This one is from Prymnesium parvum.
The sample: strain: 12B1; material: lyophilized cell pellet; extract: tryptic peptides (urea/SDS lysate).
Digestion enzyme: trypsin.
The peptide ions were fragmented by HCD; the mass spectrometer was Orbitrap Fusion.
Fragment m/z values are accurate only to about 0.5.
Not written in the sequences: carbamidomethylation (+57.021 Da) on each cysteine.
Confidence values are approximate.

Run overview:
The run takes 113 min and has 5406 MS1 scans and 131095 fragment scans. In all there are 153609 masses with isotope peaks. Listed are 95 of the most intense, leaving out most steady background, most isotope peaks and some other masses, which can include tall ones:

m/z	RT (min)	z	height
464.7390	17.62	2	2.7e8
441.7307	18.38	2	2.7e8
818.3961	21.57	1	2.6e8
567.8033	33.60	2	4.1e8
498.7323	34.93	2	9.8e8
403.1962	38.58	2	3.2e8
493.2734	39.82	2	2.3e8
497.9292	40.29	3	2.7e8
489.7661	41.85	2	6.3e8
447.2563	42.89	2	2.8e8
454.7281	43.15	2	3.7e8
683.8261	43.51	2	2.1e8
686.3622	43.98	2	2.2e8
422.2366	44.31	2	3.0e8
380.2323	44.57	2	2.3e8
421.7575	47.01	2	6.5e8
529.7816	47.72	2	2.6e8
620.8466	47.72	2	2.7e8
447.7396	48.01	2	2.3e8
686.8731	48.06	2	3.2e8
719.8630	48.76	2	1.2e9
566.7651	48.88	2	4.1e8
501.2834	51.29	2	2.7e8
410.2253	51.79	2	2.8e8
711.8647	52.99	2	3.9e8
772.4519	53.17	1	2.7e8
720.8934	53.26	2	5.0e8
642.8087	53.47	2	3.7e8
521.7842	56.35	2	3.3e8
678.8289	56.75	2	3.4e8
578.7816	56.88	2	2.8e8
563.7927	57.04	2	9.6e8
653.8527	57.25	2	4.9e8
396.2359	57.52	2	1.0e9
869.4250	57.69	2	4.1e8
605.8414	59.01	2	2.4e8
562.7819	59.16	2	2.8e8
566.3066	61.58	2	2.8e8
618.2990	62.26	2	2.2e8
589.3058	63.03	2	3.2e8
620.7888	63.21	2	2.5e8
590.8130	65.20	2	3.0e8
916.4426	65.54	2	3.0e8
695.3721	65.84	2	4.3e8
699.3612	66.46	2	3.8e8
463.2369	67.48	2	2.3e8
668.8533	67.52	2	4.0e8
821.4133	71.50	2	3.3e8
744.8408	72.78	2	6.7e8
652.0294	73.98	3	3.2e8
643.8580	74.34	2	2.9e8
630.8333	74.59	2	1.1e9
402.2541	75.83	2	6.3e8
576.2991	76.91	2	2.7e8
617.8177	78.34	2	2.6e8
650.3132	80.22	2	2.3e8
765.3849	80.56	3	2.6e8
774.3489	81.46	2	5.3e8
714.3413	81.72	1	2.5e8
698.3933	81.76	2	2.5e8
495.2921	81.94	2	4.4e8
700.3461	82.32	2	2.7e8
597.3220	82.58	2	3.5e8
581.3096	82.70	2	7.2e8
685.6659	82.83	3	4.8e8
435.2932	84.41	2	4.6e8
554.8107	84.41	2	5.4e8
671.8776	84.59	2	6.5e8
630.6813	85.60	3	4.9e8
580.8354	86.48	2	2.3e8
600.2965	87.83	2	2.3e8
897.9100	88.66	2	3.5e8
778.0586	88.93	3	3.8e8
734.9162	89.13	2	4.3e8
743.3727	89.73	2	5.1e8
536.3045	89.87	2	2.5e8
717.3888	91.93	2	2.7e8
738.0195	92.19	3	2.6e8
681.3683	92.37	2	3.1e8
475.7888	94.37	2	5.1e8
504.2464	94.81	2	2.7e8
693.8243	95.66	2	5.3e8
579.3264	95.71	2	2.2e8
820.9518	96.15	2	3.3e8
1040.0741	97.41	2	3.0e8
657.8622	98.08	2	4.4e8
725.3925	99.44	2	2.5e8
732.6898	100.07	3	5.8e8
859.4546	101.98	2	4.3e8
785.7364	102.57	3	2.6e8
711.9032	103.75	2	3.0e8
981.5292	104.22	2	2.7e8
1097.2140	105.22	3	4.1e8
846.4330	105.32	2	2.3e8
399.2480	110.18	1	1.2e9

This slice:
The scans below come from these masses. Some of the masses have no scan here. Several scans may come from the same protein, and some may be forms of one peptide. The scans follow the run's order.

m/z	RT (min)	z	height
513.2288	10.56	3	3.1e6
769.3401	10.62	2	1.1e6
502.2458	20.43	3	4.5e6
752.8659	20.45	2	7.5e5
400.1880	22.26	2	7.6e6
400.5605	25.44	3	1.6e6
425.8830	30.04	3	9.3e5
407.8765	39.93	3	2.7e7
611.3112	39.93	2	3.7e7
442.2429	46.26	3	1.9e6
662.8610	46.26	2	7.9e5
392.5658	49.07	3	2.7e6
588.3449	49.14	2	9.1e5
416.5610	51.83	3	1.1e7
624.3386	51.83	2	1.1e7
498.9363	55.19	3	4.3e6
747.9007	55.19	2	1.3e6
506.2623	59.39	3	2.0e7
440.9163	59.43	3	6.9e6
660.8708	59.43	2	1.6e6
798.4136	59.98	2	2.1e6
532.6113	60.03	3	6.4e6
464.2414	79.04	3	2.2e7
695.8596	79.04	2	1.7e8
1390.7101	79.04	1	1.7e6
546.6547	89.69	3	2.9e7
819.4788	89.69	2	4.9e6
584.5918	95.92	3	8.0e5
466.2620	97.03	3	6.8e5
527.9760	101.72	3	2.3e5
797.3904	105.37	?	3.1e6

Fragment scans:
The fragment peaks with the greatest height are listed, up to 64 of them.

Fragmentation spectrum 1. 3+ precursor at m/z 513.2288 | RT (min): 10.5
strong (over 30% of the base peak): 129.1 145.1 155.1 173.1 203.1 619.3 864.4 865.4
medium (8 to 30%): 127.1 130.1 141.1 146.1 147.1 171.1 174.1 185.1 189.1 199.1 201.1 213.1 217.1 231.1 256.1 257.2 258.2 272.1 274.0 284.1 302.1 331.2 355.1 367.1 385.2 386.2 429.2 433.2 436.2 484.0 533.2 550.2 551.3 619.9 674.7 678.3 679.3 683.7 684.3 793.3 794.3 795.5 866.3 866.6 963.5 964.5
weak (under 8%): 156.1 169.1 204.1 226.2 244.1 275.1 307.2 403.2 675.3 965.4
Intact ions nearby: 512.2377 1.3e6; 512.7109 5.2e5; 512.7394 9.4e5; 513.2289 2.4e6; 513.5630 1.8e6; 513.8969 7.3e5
Assigned peaks: [(129.1, "y1-H2O"), (145.1, "a2"), (147.1, "y1"), (155.1, "b2-H2O"), (173.1, "b2"), (258.2, "y2-H2O"), (284.1, "b3-H2O"), (302.1, "b3"), (331.2, "a4"), (436.2, "y3"), (533.2, "y4-NH3 or y9^2+"), (550.2, "y4"), (678.3, "y5"), (793.3, "y6"), (864.4, "y7"), (963.5, "y8")]
First choice: ATEGDTVADKNCEK (confident)

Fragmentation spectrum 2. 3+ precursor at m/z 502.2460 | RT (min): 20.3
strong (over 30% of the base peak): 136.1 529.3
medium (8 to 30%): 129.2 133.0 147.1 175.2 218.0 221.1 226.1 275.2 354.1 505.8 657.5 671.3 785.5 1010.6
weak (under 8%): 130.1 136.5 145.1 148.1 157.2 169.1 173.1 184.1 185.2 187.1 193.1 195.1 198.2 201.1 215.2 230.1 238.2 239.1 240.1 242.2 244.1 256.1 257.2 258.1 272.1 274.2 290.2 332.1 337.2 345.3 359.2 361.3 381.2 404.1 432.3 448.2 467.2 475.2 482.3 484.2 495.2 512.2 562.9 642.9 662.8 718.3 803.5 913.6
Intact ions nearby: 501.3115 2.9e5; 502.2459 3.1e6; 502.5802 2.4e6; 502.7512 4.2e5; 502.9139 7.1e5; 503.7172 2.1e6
Assigned peaks: [(136.1, "immonium Y"), (175.2, "y1"), (193.1, "a2"), (221.1, "b2"), (274.2, "y2"), (361.3, "y3"), (381.2, "b3"), (432.3, "y4"), (495.2, "b4"), (505.8, "y9^2+"), (529.3, "y5"), (562.9, "y10^2+"), (642.9, "y11^2+"), (657.5, "y6"), (671.3, "y12^2+"), (785.5, "y7"), (913.6, "y8"), (1010.6, "y9")]
First choice: YGCNPQQKPASVR (confident)

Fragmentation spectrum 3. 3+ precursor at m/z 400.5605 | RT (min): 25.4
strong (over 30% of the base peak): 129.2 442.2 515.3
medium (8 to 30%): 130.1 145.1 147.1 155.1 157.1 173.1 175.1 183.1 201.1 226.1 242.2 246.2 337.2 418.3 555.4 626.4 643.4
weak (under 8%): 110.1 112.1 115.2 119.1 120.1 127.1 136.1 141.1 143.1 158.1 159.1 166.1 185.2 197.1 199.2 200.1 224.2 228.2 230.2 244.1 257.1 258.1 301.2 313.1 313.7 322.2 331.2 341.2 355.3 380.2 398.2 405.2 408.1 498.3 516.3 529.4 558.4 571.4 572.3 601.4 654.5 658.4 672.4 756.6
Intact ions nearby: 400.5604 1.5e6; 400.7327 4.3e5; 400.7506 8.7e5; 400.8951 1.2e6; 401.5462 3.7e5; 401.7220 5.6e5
Assigned peaks: [(157.1, "y1-H2O"), (173.1, "a2"), (175.1, "y1"), (183.1, "b2-H2O"), (201.1, "b2"), (244.1, "a3"), (322.2, "y6^2+"), (331.2, "y3"), (418.3, "y4"), (498.3, "y5-NH3"), (515.3, "y5"), (516.3, "y5 13C"), (626.4, "y6-NH3"), (643.4, "y6"), (756.6, "y7")]
First choice: EAATALKPSGVR (confident)

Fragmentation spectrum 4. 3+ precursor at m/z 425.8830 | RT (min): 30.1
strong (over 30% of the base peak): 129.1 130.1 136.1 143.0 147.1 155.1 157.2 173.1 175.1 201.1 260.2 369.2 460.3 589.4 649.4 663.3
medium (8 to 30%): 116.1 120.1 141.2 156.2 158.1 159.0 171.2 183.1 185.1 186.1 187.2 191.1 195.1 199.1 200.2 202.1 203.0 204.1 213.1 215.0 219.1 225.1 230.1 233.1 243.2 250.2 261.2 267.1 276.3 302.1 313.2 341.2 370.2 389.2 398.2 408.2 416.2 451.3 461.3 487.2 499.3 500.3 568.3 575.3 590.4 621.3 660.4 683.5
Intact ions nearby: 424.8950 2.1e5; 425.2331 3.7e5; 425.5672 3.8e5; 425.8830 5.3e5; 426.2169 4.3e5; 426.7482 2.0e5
Assigned peaks: none
First choice: unassigned

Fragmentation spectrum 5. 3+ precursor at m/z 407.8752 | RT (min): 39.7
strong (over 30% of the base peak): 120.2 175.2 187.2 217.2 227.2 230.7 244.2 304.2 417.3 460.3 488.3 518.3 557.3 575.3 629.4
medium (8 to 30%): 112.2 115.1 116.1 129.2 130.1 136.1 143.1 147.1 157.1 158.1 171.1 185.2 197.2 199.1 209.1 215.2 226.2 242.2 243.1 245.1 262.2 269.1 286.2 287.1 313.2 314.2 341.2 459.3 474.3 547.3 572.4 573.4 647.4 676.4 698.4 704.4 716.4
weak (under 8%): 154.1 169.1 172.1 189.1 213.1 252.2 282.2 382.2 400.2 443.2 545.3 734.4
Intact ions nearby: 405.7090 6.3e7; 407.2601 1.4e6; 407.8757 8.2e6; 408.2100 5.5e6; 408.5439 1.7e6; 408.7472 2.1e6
Assigned peaks: [(120.2, "immonium F"), (158.1, "y1-NH3"), (171.1, "b3^2+"), (175.2, "y1"), (226.2, "b2-H2O"), (227.2, "b2-NH3"), (244.2, "b2"), (286.2, "y2-H2O"), (287.1, "y2-NH3"), (304.2, "y2"), (313.2, "a3"), (341.2, "b3"), (400.2, "y3-NH3"), (417.3, "y3"), (488.3, "b4"), (518.3, "y4"), (575.3, "b5"), (647.4, "y5"), (704.4, "b6"), (734.4, "y6")]
First choice: SRPFSETLER (confident)

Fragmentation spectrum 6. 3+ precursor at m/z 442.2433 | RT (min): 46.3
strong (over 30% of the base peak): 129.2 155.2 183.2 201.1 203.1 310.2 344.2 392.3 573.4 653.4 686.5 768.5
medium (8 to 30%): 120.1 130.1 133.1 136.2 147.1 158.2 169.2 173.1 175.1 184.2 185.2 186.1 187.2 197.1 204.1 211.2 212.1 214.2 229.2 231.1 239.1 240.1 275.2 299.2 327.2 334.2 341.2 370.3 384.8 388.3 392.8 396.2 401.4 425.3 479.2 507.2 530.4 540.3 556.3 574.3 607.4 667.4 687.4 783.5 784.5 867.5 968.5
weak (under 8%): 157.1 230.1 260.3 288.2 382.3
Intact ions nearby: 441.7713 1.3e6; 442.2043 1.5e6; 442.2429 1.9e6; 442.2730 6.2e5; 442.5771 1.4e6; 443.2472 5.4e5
Assigned peaks: [(157.1, "y1-H2O"), (158.2, "y1-NH3"), (175.1, "y1"), (201.1, "a2"), (211.2, "b2-H2O"), (229.2, "b2"), (288.2, "y2"), (334.2, "y5^2+"), (384.8, "y6^2+"), (401.4, "y3"), (530.4, "y4"), (667.4, "y5"), (768.5, "y6"), (867.5, "y7"), (968.5, "y8")]
First choice: VEQTVTHELLR (confident)

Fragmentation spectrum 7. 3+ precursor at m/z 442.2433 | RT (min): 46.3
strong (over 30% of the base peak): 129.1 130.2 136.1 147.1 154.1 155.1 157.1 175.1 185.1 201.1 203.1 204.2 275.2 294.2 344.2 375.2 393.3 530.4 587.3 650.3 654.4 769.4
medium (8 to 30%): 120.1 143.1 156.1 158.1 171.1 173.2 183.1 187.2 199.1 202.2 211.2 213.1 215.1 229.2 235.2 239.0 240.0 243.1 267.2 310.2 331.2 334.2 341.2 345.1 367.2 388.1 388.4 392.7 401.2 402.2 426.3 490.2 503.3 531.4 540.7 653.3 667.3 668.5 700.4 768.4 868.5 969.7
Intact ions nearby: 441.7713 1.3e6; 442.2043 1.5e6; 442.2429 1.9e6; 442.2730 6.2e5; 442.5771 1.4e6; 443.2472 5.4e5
Same precursor as scan 6 and at about the same time. Recurring here: scan 6's b2, y1, y3, y4, y5, y5^2+ and y6.
Assigned peaks: [(157.1, "y1-H2O"), (175.1, "y1"), (201.1, "a2"), (211.2, "b2-H2O"), (229.2, "b2"), (334.2, "y5^2+"), (401.2, "y3"), (530.4, "y4"), (667.3, "y5"), (768.4, "y6")]
First choice: VEQTVTHELLR (confident)

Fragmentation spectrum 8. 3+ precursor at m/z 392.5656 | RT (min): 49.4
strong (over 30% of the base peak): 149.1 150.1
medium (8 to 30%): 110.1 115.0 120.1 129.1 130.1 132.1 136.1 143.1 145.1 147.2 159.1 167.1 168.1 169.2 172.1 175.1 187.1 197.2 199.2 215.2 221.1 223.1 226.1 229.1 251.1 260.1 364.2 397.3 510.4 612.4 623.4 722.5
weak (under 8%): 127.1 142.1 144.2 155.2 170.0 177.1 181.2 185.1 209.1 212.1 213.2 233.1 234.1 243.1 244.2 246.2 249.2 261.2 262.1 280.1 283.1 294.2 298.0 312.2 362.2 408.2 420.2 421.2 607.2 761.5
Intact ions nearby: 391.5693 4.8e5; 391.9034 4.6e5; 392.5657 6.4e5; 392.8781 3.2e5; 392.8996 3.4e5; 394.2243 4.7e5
Assigned peaks: [(110.1, "immonium H"), (115.0, "b2"), (129.1, "y1-H2O"), (147.2, "y1"), (199.2, "y3^2+"), (212.1, "b3-NH3"), (229.1, "b3"), (260.1, "y2"), (312.2, "y5^2+"), (397.3, "y3"), (510.4, "y4"), (623.4, "y5"), (722.5, "y6")]
First choice: GGNQPVLLHIK (confident)

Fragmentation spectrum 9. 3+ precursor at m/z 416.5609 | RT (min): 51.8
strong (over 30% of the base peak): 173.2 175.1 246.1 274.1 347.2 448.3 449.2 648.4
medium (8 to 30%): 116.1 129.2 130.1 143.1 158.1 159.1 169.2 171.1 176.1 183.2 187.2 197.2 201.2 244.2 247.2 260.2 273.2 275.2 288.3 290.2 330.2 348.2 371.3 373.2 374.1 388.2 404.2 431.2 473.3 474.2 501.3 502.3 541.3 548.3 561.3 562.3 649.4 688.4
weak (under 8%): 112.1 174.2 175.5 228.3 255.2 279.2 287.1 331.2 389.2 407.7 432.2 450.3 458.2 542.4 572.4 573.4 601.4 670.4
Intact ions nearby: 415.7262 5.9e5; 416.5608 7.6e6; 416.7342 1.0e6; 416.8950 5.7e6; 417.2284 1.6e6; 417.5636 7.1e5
Assigned peaks: [(158.1, "y1-NH3"), (175.1, "y1"), (228.3, "b2"), (273.2, "y2-NH3"), (290.2, "y2"), (330.2, "y3-NH3"), (347.2, "y3"), (388.2, "b3"), (389.2, "b3 13C"), (431.2, "y4-NH3 or y8^2+"), (448.3, "y4"), (473.3, "a4"), (501.3, "b4"), (561.3, "y5"), (562.3, "y5 13C"), (648.4, "y6")]
First choice: KVCLVSITGDR (confident)

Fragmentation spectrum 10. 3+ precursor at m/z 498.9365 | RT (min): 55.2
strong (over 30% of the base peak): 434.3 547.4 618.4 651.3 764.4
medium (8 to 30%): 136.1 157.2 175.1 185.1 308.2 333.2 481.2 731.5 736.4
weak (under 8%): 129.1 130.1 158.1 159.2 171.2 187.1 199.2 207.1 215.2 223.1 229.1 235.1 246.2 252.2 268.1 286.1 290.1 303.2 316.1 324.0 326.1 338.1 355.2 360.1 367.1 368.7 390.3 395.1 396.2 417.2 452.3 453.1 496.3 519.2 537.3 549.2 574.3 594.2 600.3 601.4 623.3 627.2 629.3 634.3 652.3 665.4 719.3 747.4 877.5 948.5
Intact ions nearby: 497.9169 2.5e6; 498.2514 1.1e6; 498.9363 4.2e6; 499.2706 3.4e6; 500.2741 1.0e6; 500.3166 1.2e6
Assigned peaks: [(157.2, "y1-H2O"), (171.2, "b2"), (175.1, "y1"), (229.1, "y2-NH3"), (246.2, "y2"), (308.2, "b3"), (333.2, "y3"), (417.2, "y4-NH3"), (434.3, "y4"), (519.2, "b5-H2O"), (547.4, "y5"), (601.4, "y6-NH3"), (618.4, "y6"), (634.3, "b6-NH3"), (651.3, "b6"), (652.3, "b6 13C"), (731.5, "y7"), (736.4, "a7"), (764.4, "b7"), (877.5, "b8"), (948.5, "b9")]
First choice: AVHNDNIIAITSAR (confident)

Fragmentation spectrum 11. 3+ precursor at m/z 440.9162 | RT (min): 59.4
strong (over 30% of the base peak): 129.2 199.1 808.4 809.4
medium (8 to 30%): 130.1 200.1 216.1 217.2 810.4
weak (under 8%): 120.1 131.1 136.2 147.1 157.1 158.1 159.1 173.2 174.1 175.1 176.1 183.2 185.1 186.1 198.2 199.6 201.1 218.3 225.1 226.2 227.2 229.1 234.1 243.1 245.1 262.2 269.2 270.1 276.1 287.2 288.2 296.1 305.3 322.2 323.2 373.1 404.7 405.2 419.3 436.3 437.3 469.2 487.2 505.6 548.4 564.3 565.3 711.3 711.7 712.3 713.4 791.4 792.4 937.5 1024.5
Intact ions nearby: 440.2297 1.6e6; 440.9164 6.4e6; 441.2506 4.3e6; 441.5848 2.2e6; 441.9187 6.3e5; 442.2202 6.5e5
Assigned peaks: [(120.1, "immonium F"), (157.1, "y1-H2O"), (175.1, "y1"), (199.1, "a2"), (227.2, "b2"), (322.2, "y2"), (404.7, "y6^2+"), (419.3, "y3-NH3"), (436.3, "y3"), (564.3, "y4"), (711.3, "y5"), (791.4, "y6-NH3"), (808.4, "y6")]
First choice: LIASKPFQNFR (confident)

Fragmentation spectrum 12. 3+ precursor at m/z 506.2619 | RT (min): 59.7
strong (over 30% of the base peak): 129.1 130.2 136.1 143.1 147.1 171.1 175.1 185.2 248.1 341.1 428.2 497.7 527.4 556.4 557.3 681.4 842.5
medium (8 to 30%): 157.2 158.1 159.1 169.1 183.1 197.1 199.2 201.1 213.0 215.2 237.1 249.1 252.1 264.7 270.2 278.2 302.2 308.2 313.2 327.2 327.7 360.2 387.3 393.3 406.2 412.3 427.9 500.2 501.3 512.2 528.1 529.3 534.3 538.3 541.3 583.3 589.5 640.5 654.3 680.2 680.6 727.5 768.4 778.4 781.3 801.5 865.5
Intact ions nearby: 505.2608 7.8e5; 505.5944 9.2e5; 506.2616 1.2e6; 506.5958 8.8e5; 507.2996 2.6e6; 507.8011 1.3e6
Assigned peaks: [(129.1, "y1-H2O"), (136.1, "immonium Y"), (143.1, "a2"), (147.1, "y1"), (171.1, "b2"), (248.1, "y2"), (308.2, "b3"), (327.2, "b6^2+"), (512.2, "y4"), (538.3, "b5-H2O"), (556.4, "b5"), (583.3, "y5"), (680.2, "y6")]
First choice: IGHTFPPSPATYTK (confident)

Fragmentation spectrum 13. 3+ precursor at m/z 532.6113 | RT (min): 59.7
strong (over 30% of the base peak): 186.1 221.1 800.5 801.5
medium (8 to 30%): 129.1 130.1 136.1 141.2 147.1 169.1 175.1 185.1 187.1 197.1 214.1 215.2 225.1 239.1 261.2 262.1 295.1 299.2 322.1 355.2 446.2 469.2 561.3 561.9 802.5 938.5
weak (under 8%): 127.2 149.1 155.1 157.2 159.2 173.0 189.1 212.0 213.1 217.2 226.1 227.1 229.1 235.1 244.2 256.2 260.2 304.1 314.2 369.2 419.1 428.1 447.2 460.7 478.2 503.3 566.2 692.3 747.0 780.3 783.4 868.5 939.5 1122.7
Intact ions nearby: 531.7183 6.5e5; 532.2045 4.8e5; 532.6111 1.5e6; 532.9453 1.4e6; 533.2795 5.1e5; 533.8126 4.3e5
Assigned peaks: [(157.2, "y1-H2O"), (175.1, "y1"), (186.1, "a2"), (197.1, "b2-NH3"), (214.1, "b2"), (446.2, "y4"), (469.2, "y9^2+"), (561.3, "y11^2+"), (800.5, "y8")]
First choice: NVFNPSHPGTVITGR (confident)

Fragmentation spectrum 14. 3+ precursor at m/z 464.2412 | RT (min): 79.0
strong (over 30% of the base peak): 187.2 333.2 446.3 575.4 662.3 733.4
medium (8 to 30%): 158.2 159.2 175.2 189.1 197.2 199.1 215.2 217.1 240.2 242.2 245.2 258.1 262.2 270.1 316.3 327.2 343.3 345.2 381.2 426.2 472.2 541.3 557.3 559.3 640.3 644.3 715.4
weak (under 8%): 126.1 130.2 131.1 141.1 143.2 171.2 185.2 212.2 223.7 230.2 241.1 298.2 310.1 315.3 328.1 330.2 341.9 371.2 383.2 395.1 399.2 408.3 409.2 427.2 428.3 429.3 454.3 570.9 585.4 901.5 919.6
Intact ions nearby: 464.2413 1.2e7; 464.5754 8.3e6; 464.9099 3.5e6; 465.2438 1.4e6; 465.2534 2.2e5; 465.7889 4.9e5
Assigned peaks: [(175.2, "y1"), (187.2, "a2"), (197.2, "b2-H2O"), (215.2, "b2"), (223.7, "y4^2+"), (245.2, "y2-NH3"), (262.2, "y2"), (333.2, "y3"), (343.3, "b3"), (429.3, "y4-NH3"), (446.3, "y4"), (454.3, "b4-H2O"), (472.2, "b4"), (541.3, "b5-H2O"), (557.3, "y5-H2O"), (559.3, "b5"), (575.4, "y5"), (644.3, "y6-H2O"), (662.3, "y6"), (715.4, "y7-H2O"), (733.4, "y7"), (901.5, "y9-H2O"), (919.6, "y9")]
First choice: TLQESVASELASR (confident)

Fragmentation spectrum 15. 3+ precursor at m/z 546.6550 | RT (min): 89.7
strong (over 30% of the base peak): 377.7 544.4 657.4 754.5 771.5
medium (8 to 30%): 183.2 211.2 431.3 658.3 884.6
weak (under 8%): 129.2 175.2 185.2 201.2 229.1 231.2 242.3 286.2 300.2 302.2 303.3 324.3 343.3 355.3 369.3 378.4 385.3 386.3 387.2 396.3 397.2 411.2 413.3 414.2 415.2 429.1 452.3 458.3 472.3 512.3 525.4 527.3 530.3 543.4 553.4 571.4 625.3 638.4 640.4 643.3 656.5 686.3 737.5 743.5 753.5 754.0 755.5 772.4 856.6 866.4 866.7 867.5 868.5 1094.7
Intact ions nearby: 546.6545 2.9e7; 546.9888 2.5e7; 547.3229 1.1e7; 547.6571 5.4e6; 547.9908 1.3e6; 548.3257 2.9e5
Assigned peaks: [(175.2, "y1"), (242.3, "b2"), (286.2, "y2-NH3"), (343.3, "b3"), (386.3, "b7^2+"), (413.3, "y3-H2O"), (414.2, "y3-NH3"), (431.3, "y3"), (472.3, "b4"), (527.3, "y4-NH3"), (543.4, "b5"), (544.4, "y4"), (640.4, "y5-NH3"), (656.5, "b6"), (657.4, "y5"), (658.3, "y5 13C"), (737.5, "y6-NH3"), (753.5, "b7-H2O"), (754.0, "y13-H2O^2+"), (754.5, "y6"), (755.5, "y6 13C"), (771.5, "b7"), (772.4, "b7 13C"), (884.6, "b8"), (1094.7, "b10")]
First choice: LKTEALDIPLLQQR (confident)

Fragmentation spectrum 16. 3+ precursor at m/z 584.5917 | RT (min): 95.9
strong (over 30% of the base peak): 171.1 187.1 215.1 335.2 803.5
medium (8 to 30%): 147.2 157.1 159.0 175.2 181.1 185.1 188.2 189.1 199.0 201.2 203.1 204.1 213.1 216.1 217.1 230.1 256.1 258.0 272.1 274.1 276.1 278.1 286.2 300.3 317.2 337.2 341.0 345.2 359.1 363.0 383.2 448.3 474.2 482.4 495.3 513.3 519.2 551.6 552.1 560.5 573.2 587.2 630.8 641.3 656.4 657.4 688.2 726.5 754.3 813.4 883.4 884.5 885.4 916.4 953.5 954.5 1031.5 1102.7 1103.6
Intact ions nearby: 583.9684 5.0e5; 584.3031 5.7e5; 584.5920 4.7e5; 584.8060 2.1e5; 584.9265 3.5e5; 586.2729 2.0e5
Assigned peaks: [(147.2, "y1"), (189.1, "a2"), (278.1, "y2"), (317.2, "y3-H2O"), (335.2, "y3"), (359.1, "b3-H2O"), (448.3, "y4"), (519.2, "y5"), (552.1, "y10^2+"), (587.2, "y11^2+"), (630.8, "y12^2+"), (656.4, "y6"), (657.4, "y6 13C"), (803.5, "y7"), (916.4, "y8"), (1031.5, "y9"), (1102.7, "y10")]
First choice: ESCDSAADLFHAIGMK (confident)

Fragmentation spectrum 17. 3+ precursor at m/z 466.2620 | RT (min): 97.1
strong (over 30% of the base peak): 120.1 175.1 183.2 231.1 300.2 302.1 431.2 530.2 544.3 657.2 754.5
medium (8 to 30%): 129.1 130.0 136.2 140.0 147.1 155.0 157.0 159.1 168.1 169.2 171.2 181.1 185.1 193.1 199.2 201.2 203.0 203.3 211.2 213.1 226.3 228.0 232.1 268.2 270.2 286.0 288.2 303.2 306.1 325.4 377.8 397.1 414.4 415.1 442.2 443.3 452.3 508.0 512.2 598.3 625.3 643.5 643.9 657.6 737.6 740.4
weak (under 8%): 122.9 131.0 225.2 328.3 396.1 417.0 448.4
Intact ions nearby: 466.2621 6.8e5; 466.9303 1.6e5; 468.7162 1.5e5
Compared with scan 15, the neutral mass is about 241.18 Da lighter. The peaks in common include that scan's y1, y3, y4, y5 and y6. Shifted by that mass: that scan's b4 to 231.1 (b2 here), b5 to 302.1 (b3 here), b7 to 530.2 (b5 here).
Assigned peaks: [(175.1, "y1"), (213.1, "b2-H2O"), (231.1, "b2"), (302.1, "b3"), (377.8, "y6^2+"), (431.2, "y3"), (512.2, "b5-H2O"), (530.2, "b5"), (544.3, "y4"), (625.3, "b6-H2O"), (657.2, "y5"), (740.4, "b7"), (754.5, "y6")]
First choice: TEALDIPLLQQR (confident)

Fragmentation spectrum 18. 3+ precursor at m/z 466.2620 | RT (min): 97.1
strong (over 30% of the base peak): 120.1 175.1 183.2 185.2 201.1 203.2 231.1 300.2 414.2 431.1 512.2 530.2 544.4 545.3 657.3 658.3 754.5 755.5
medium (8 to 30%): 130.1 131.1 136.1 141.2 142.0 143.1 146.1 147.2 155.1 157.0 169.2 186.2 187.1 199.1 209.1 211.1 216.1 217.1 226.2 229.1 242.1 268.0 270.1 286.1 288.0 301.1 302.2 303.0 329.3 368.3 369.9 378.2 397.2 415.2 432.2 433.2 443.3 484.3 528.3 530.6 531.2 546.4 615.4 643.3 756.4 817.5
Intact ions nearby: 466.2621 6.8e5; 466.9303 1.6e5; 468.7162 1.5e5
Same precursor as scan 17 and at about the same time. The peaks in common include scan 17's b3, b5, y1, y3, y4, y5, y6 and y6^2+.
Assigned peaks: [(157.0, "y1-H2O"), (175.1, "y1"), (203.2, "a2"), (216.1, "y3^2+"), (231.1, "b2"), (286.1, "y2-NH3"), (302.2, "b3"), (303.0, "y2"), (329.3, "y5^2+"), (378.2, "y6^2+"), (397.2, "b4-H2O"), (431.1, "y3"), (484.3, "b9^2+"), (512.2, "b5-H2O"), (530.2, "b5"), (544.4, "y4"), (643.3, "b6"), (657.3, "y5"), (754.5, "y6")]
First choice: TEALDIPLLQQR (confident)

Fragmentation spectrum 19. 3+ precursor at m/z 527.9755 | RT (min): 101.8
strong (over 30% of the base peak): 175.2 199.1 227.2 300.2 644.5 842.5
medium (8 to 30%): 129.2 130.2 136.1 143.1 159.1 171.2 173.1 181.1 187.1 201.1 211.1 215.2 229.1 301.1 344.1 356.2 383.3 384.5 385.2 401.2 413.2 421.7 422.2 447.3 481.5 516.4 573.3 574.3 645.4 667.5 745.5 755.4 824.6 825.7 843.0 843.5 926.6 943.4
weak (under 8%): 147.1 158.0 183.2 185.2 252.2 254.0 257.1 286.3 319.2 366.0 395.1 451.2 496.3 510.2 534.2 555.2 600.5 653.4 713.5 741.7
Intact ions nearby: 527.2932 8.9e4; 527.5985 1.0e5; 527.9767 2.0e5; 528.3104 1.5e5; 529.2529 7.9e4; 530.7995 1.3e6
Assigned peaks: [(175.2, "y1"), (199.1, "a2"), (227.2, "b2"), (421.7, "y8^2+"), (496.3, "b10-H2O^2+"), (516.4, "y4"), (573.3, "y5"), (574.3, "y5 13C"), (644.5, "y6"), (645.4, "y6 13C"), (745.5, "y7"), (842.5, "y8"), (926.6, "y9-NH3"), (943.4, "y9")]
First choice: LILGELTPTAGEVLR (confident)

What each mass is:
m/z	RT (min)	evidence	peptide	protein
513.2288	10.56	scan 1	ATEGDTVADKNCEK	Proteasome subunit beta (A0AB34K2H2)
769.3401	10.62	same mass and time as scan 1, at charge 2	ATEGDTVADKNCEK	Proteasome subunit beta (A0AB34K2H2)
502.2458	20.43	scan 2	YGCNPQQKPASVR	MGS-like domain-containing protein (A0AB34JLV3)
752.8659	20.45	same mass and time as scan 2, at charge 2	YGCNPQQKPASVR	MGS-like domain-containing protein (A0AB34JLV3)
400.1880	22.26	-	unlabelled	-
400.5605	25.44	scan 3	EAATALKPSGVR	Thioredoxin domain-containing protein (A0AB34J512)
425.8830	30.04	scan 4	unlabelled	-
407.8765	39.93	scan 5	SRPFSETLER	F-ATPase gamma subunit (A0AB34JGA5)
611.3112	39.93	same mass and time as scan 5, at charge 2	SRPFSETLER	F-ATPase gamma subunit (A0AB34JGA5)
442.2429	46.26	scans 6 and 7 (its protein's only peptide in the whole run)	VEQTVTHELLR	Mitochondrial inner membrane protease ATP23 (A0AB34JKG4) (rests on one peptide)
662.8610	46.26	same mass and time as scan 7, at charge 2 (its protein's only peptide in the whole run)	VEQTVTHELLR	Mitochondrial inner membrane protease ATP23 (A0AB34JKG4) (rests on one peptide)
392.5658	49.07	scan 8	GGNQPVLLHIK	1-deoxy-D-xylulose-5-phosphate synthase (A0AB34ID38)
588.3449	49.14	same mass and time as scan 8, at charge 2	GGNQPVLLHIK	1-deoxy-D-xylulose-5-phosphate synthase (A0AB34ID38)
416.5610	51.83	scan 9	KVCLVSITGDR	F-ATPase gamma subunit (A0AB34JGA5)
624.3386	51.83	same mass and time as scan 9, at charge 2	KVCLVSITGDR	F-ATPase gamma subunit (A0AB34JGA5)
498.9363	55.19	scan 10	AVHNDNIIAITSAR	ACT domain-containing protein (A0AB34JAN3)
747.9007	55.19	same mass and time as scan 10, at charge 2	AVHNDNIIAITSAR	ACT domain-containing protein (A0AB34JAN3)
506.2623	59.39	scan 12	IGHTFPPSPATYTK	Uncharacterized protein (A0AB34J760)
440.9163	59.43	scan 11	LIASKPFQNFR	1-deoxy-D-xylulose-5-phosphate synthase (A0AB34ID38)
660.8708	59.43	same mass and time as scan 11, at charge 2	LIASKPFQNFR	1-deoxy-D-xylulose-5-phosphate synthase (A0AB34ID38)
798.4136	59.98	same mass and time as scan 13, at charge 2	NVFNPSHPGTVITGR	ACT domain-containing protein (A0AB34JAN3)
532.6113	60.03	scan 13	NVFNPSHPGTVITGR	ACT domain-containing protein (A0AB34JAN3)
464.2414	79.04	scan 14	TLQESVASELASR	F-ATPase gamma subunit (A0AB34JGA5)
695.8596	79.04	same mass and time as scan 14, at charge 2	TLQESVASELASR	F-ATPase gamma subunit (A0AB34JGA5)
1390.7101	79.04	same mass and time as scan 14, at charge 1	TLQESVASELASR	F-ATPase gamma subunit (A0AB34JGA5)
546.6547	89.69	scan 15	LKTEALDIPLLQQR	F-ATPase gamma subunit (A0AB34JGA5)
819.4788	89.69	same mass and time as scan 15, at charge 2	LKTEALDIPLLQQR	F-ATPase gamma subunit (A0AB34JGA5)
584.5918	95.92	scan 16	ESCDSAADLFHAIGMK	Thioredoxin domain-containing protein (A0AB34J512)
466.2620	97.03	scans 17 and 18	TEALDIPLLQQR	F-ATPase gamma subunit (A0AB34JGA5)
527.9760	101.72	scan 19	LILGELTPTAGEVLR	ABC transporter domain-containing protein (A0AB34IZ93)
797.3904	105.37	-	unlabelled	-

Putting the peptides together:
- Scans 3 and 16: 2 peptides of Thioredoxin domain-containing protein (AB1Y20_003538, A0AB34J512). These scans cover residues 123-138 and 199-210 of its 331 residues.
- Scans 5, 9, 14, 15, 17 and 18: 5 peptides of F-ATPase gamma subunit (AB1Y20_023323, A0AB34JGA5). These scans cover residues 106-115, 124-137, 141-151 and 322-334 of its 380 residues.
- Scans 8 and 11: 2 peptides of 1-deoxy-D-xylulose-5-phosphate synthase (AB1Y20_016559, A0AB34ID38). These scans cover residues 269-279 and 344-354 of its 738 residues.
- Scans 10 and 13: 2 peptides of ACT domain-containing protein (AB1Y20_003357, A0AB34JAN3). These scans cover residues 371-385 and 916-929 of its 971 residues.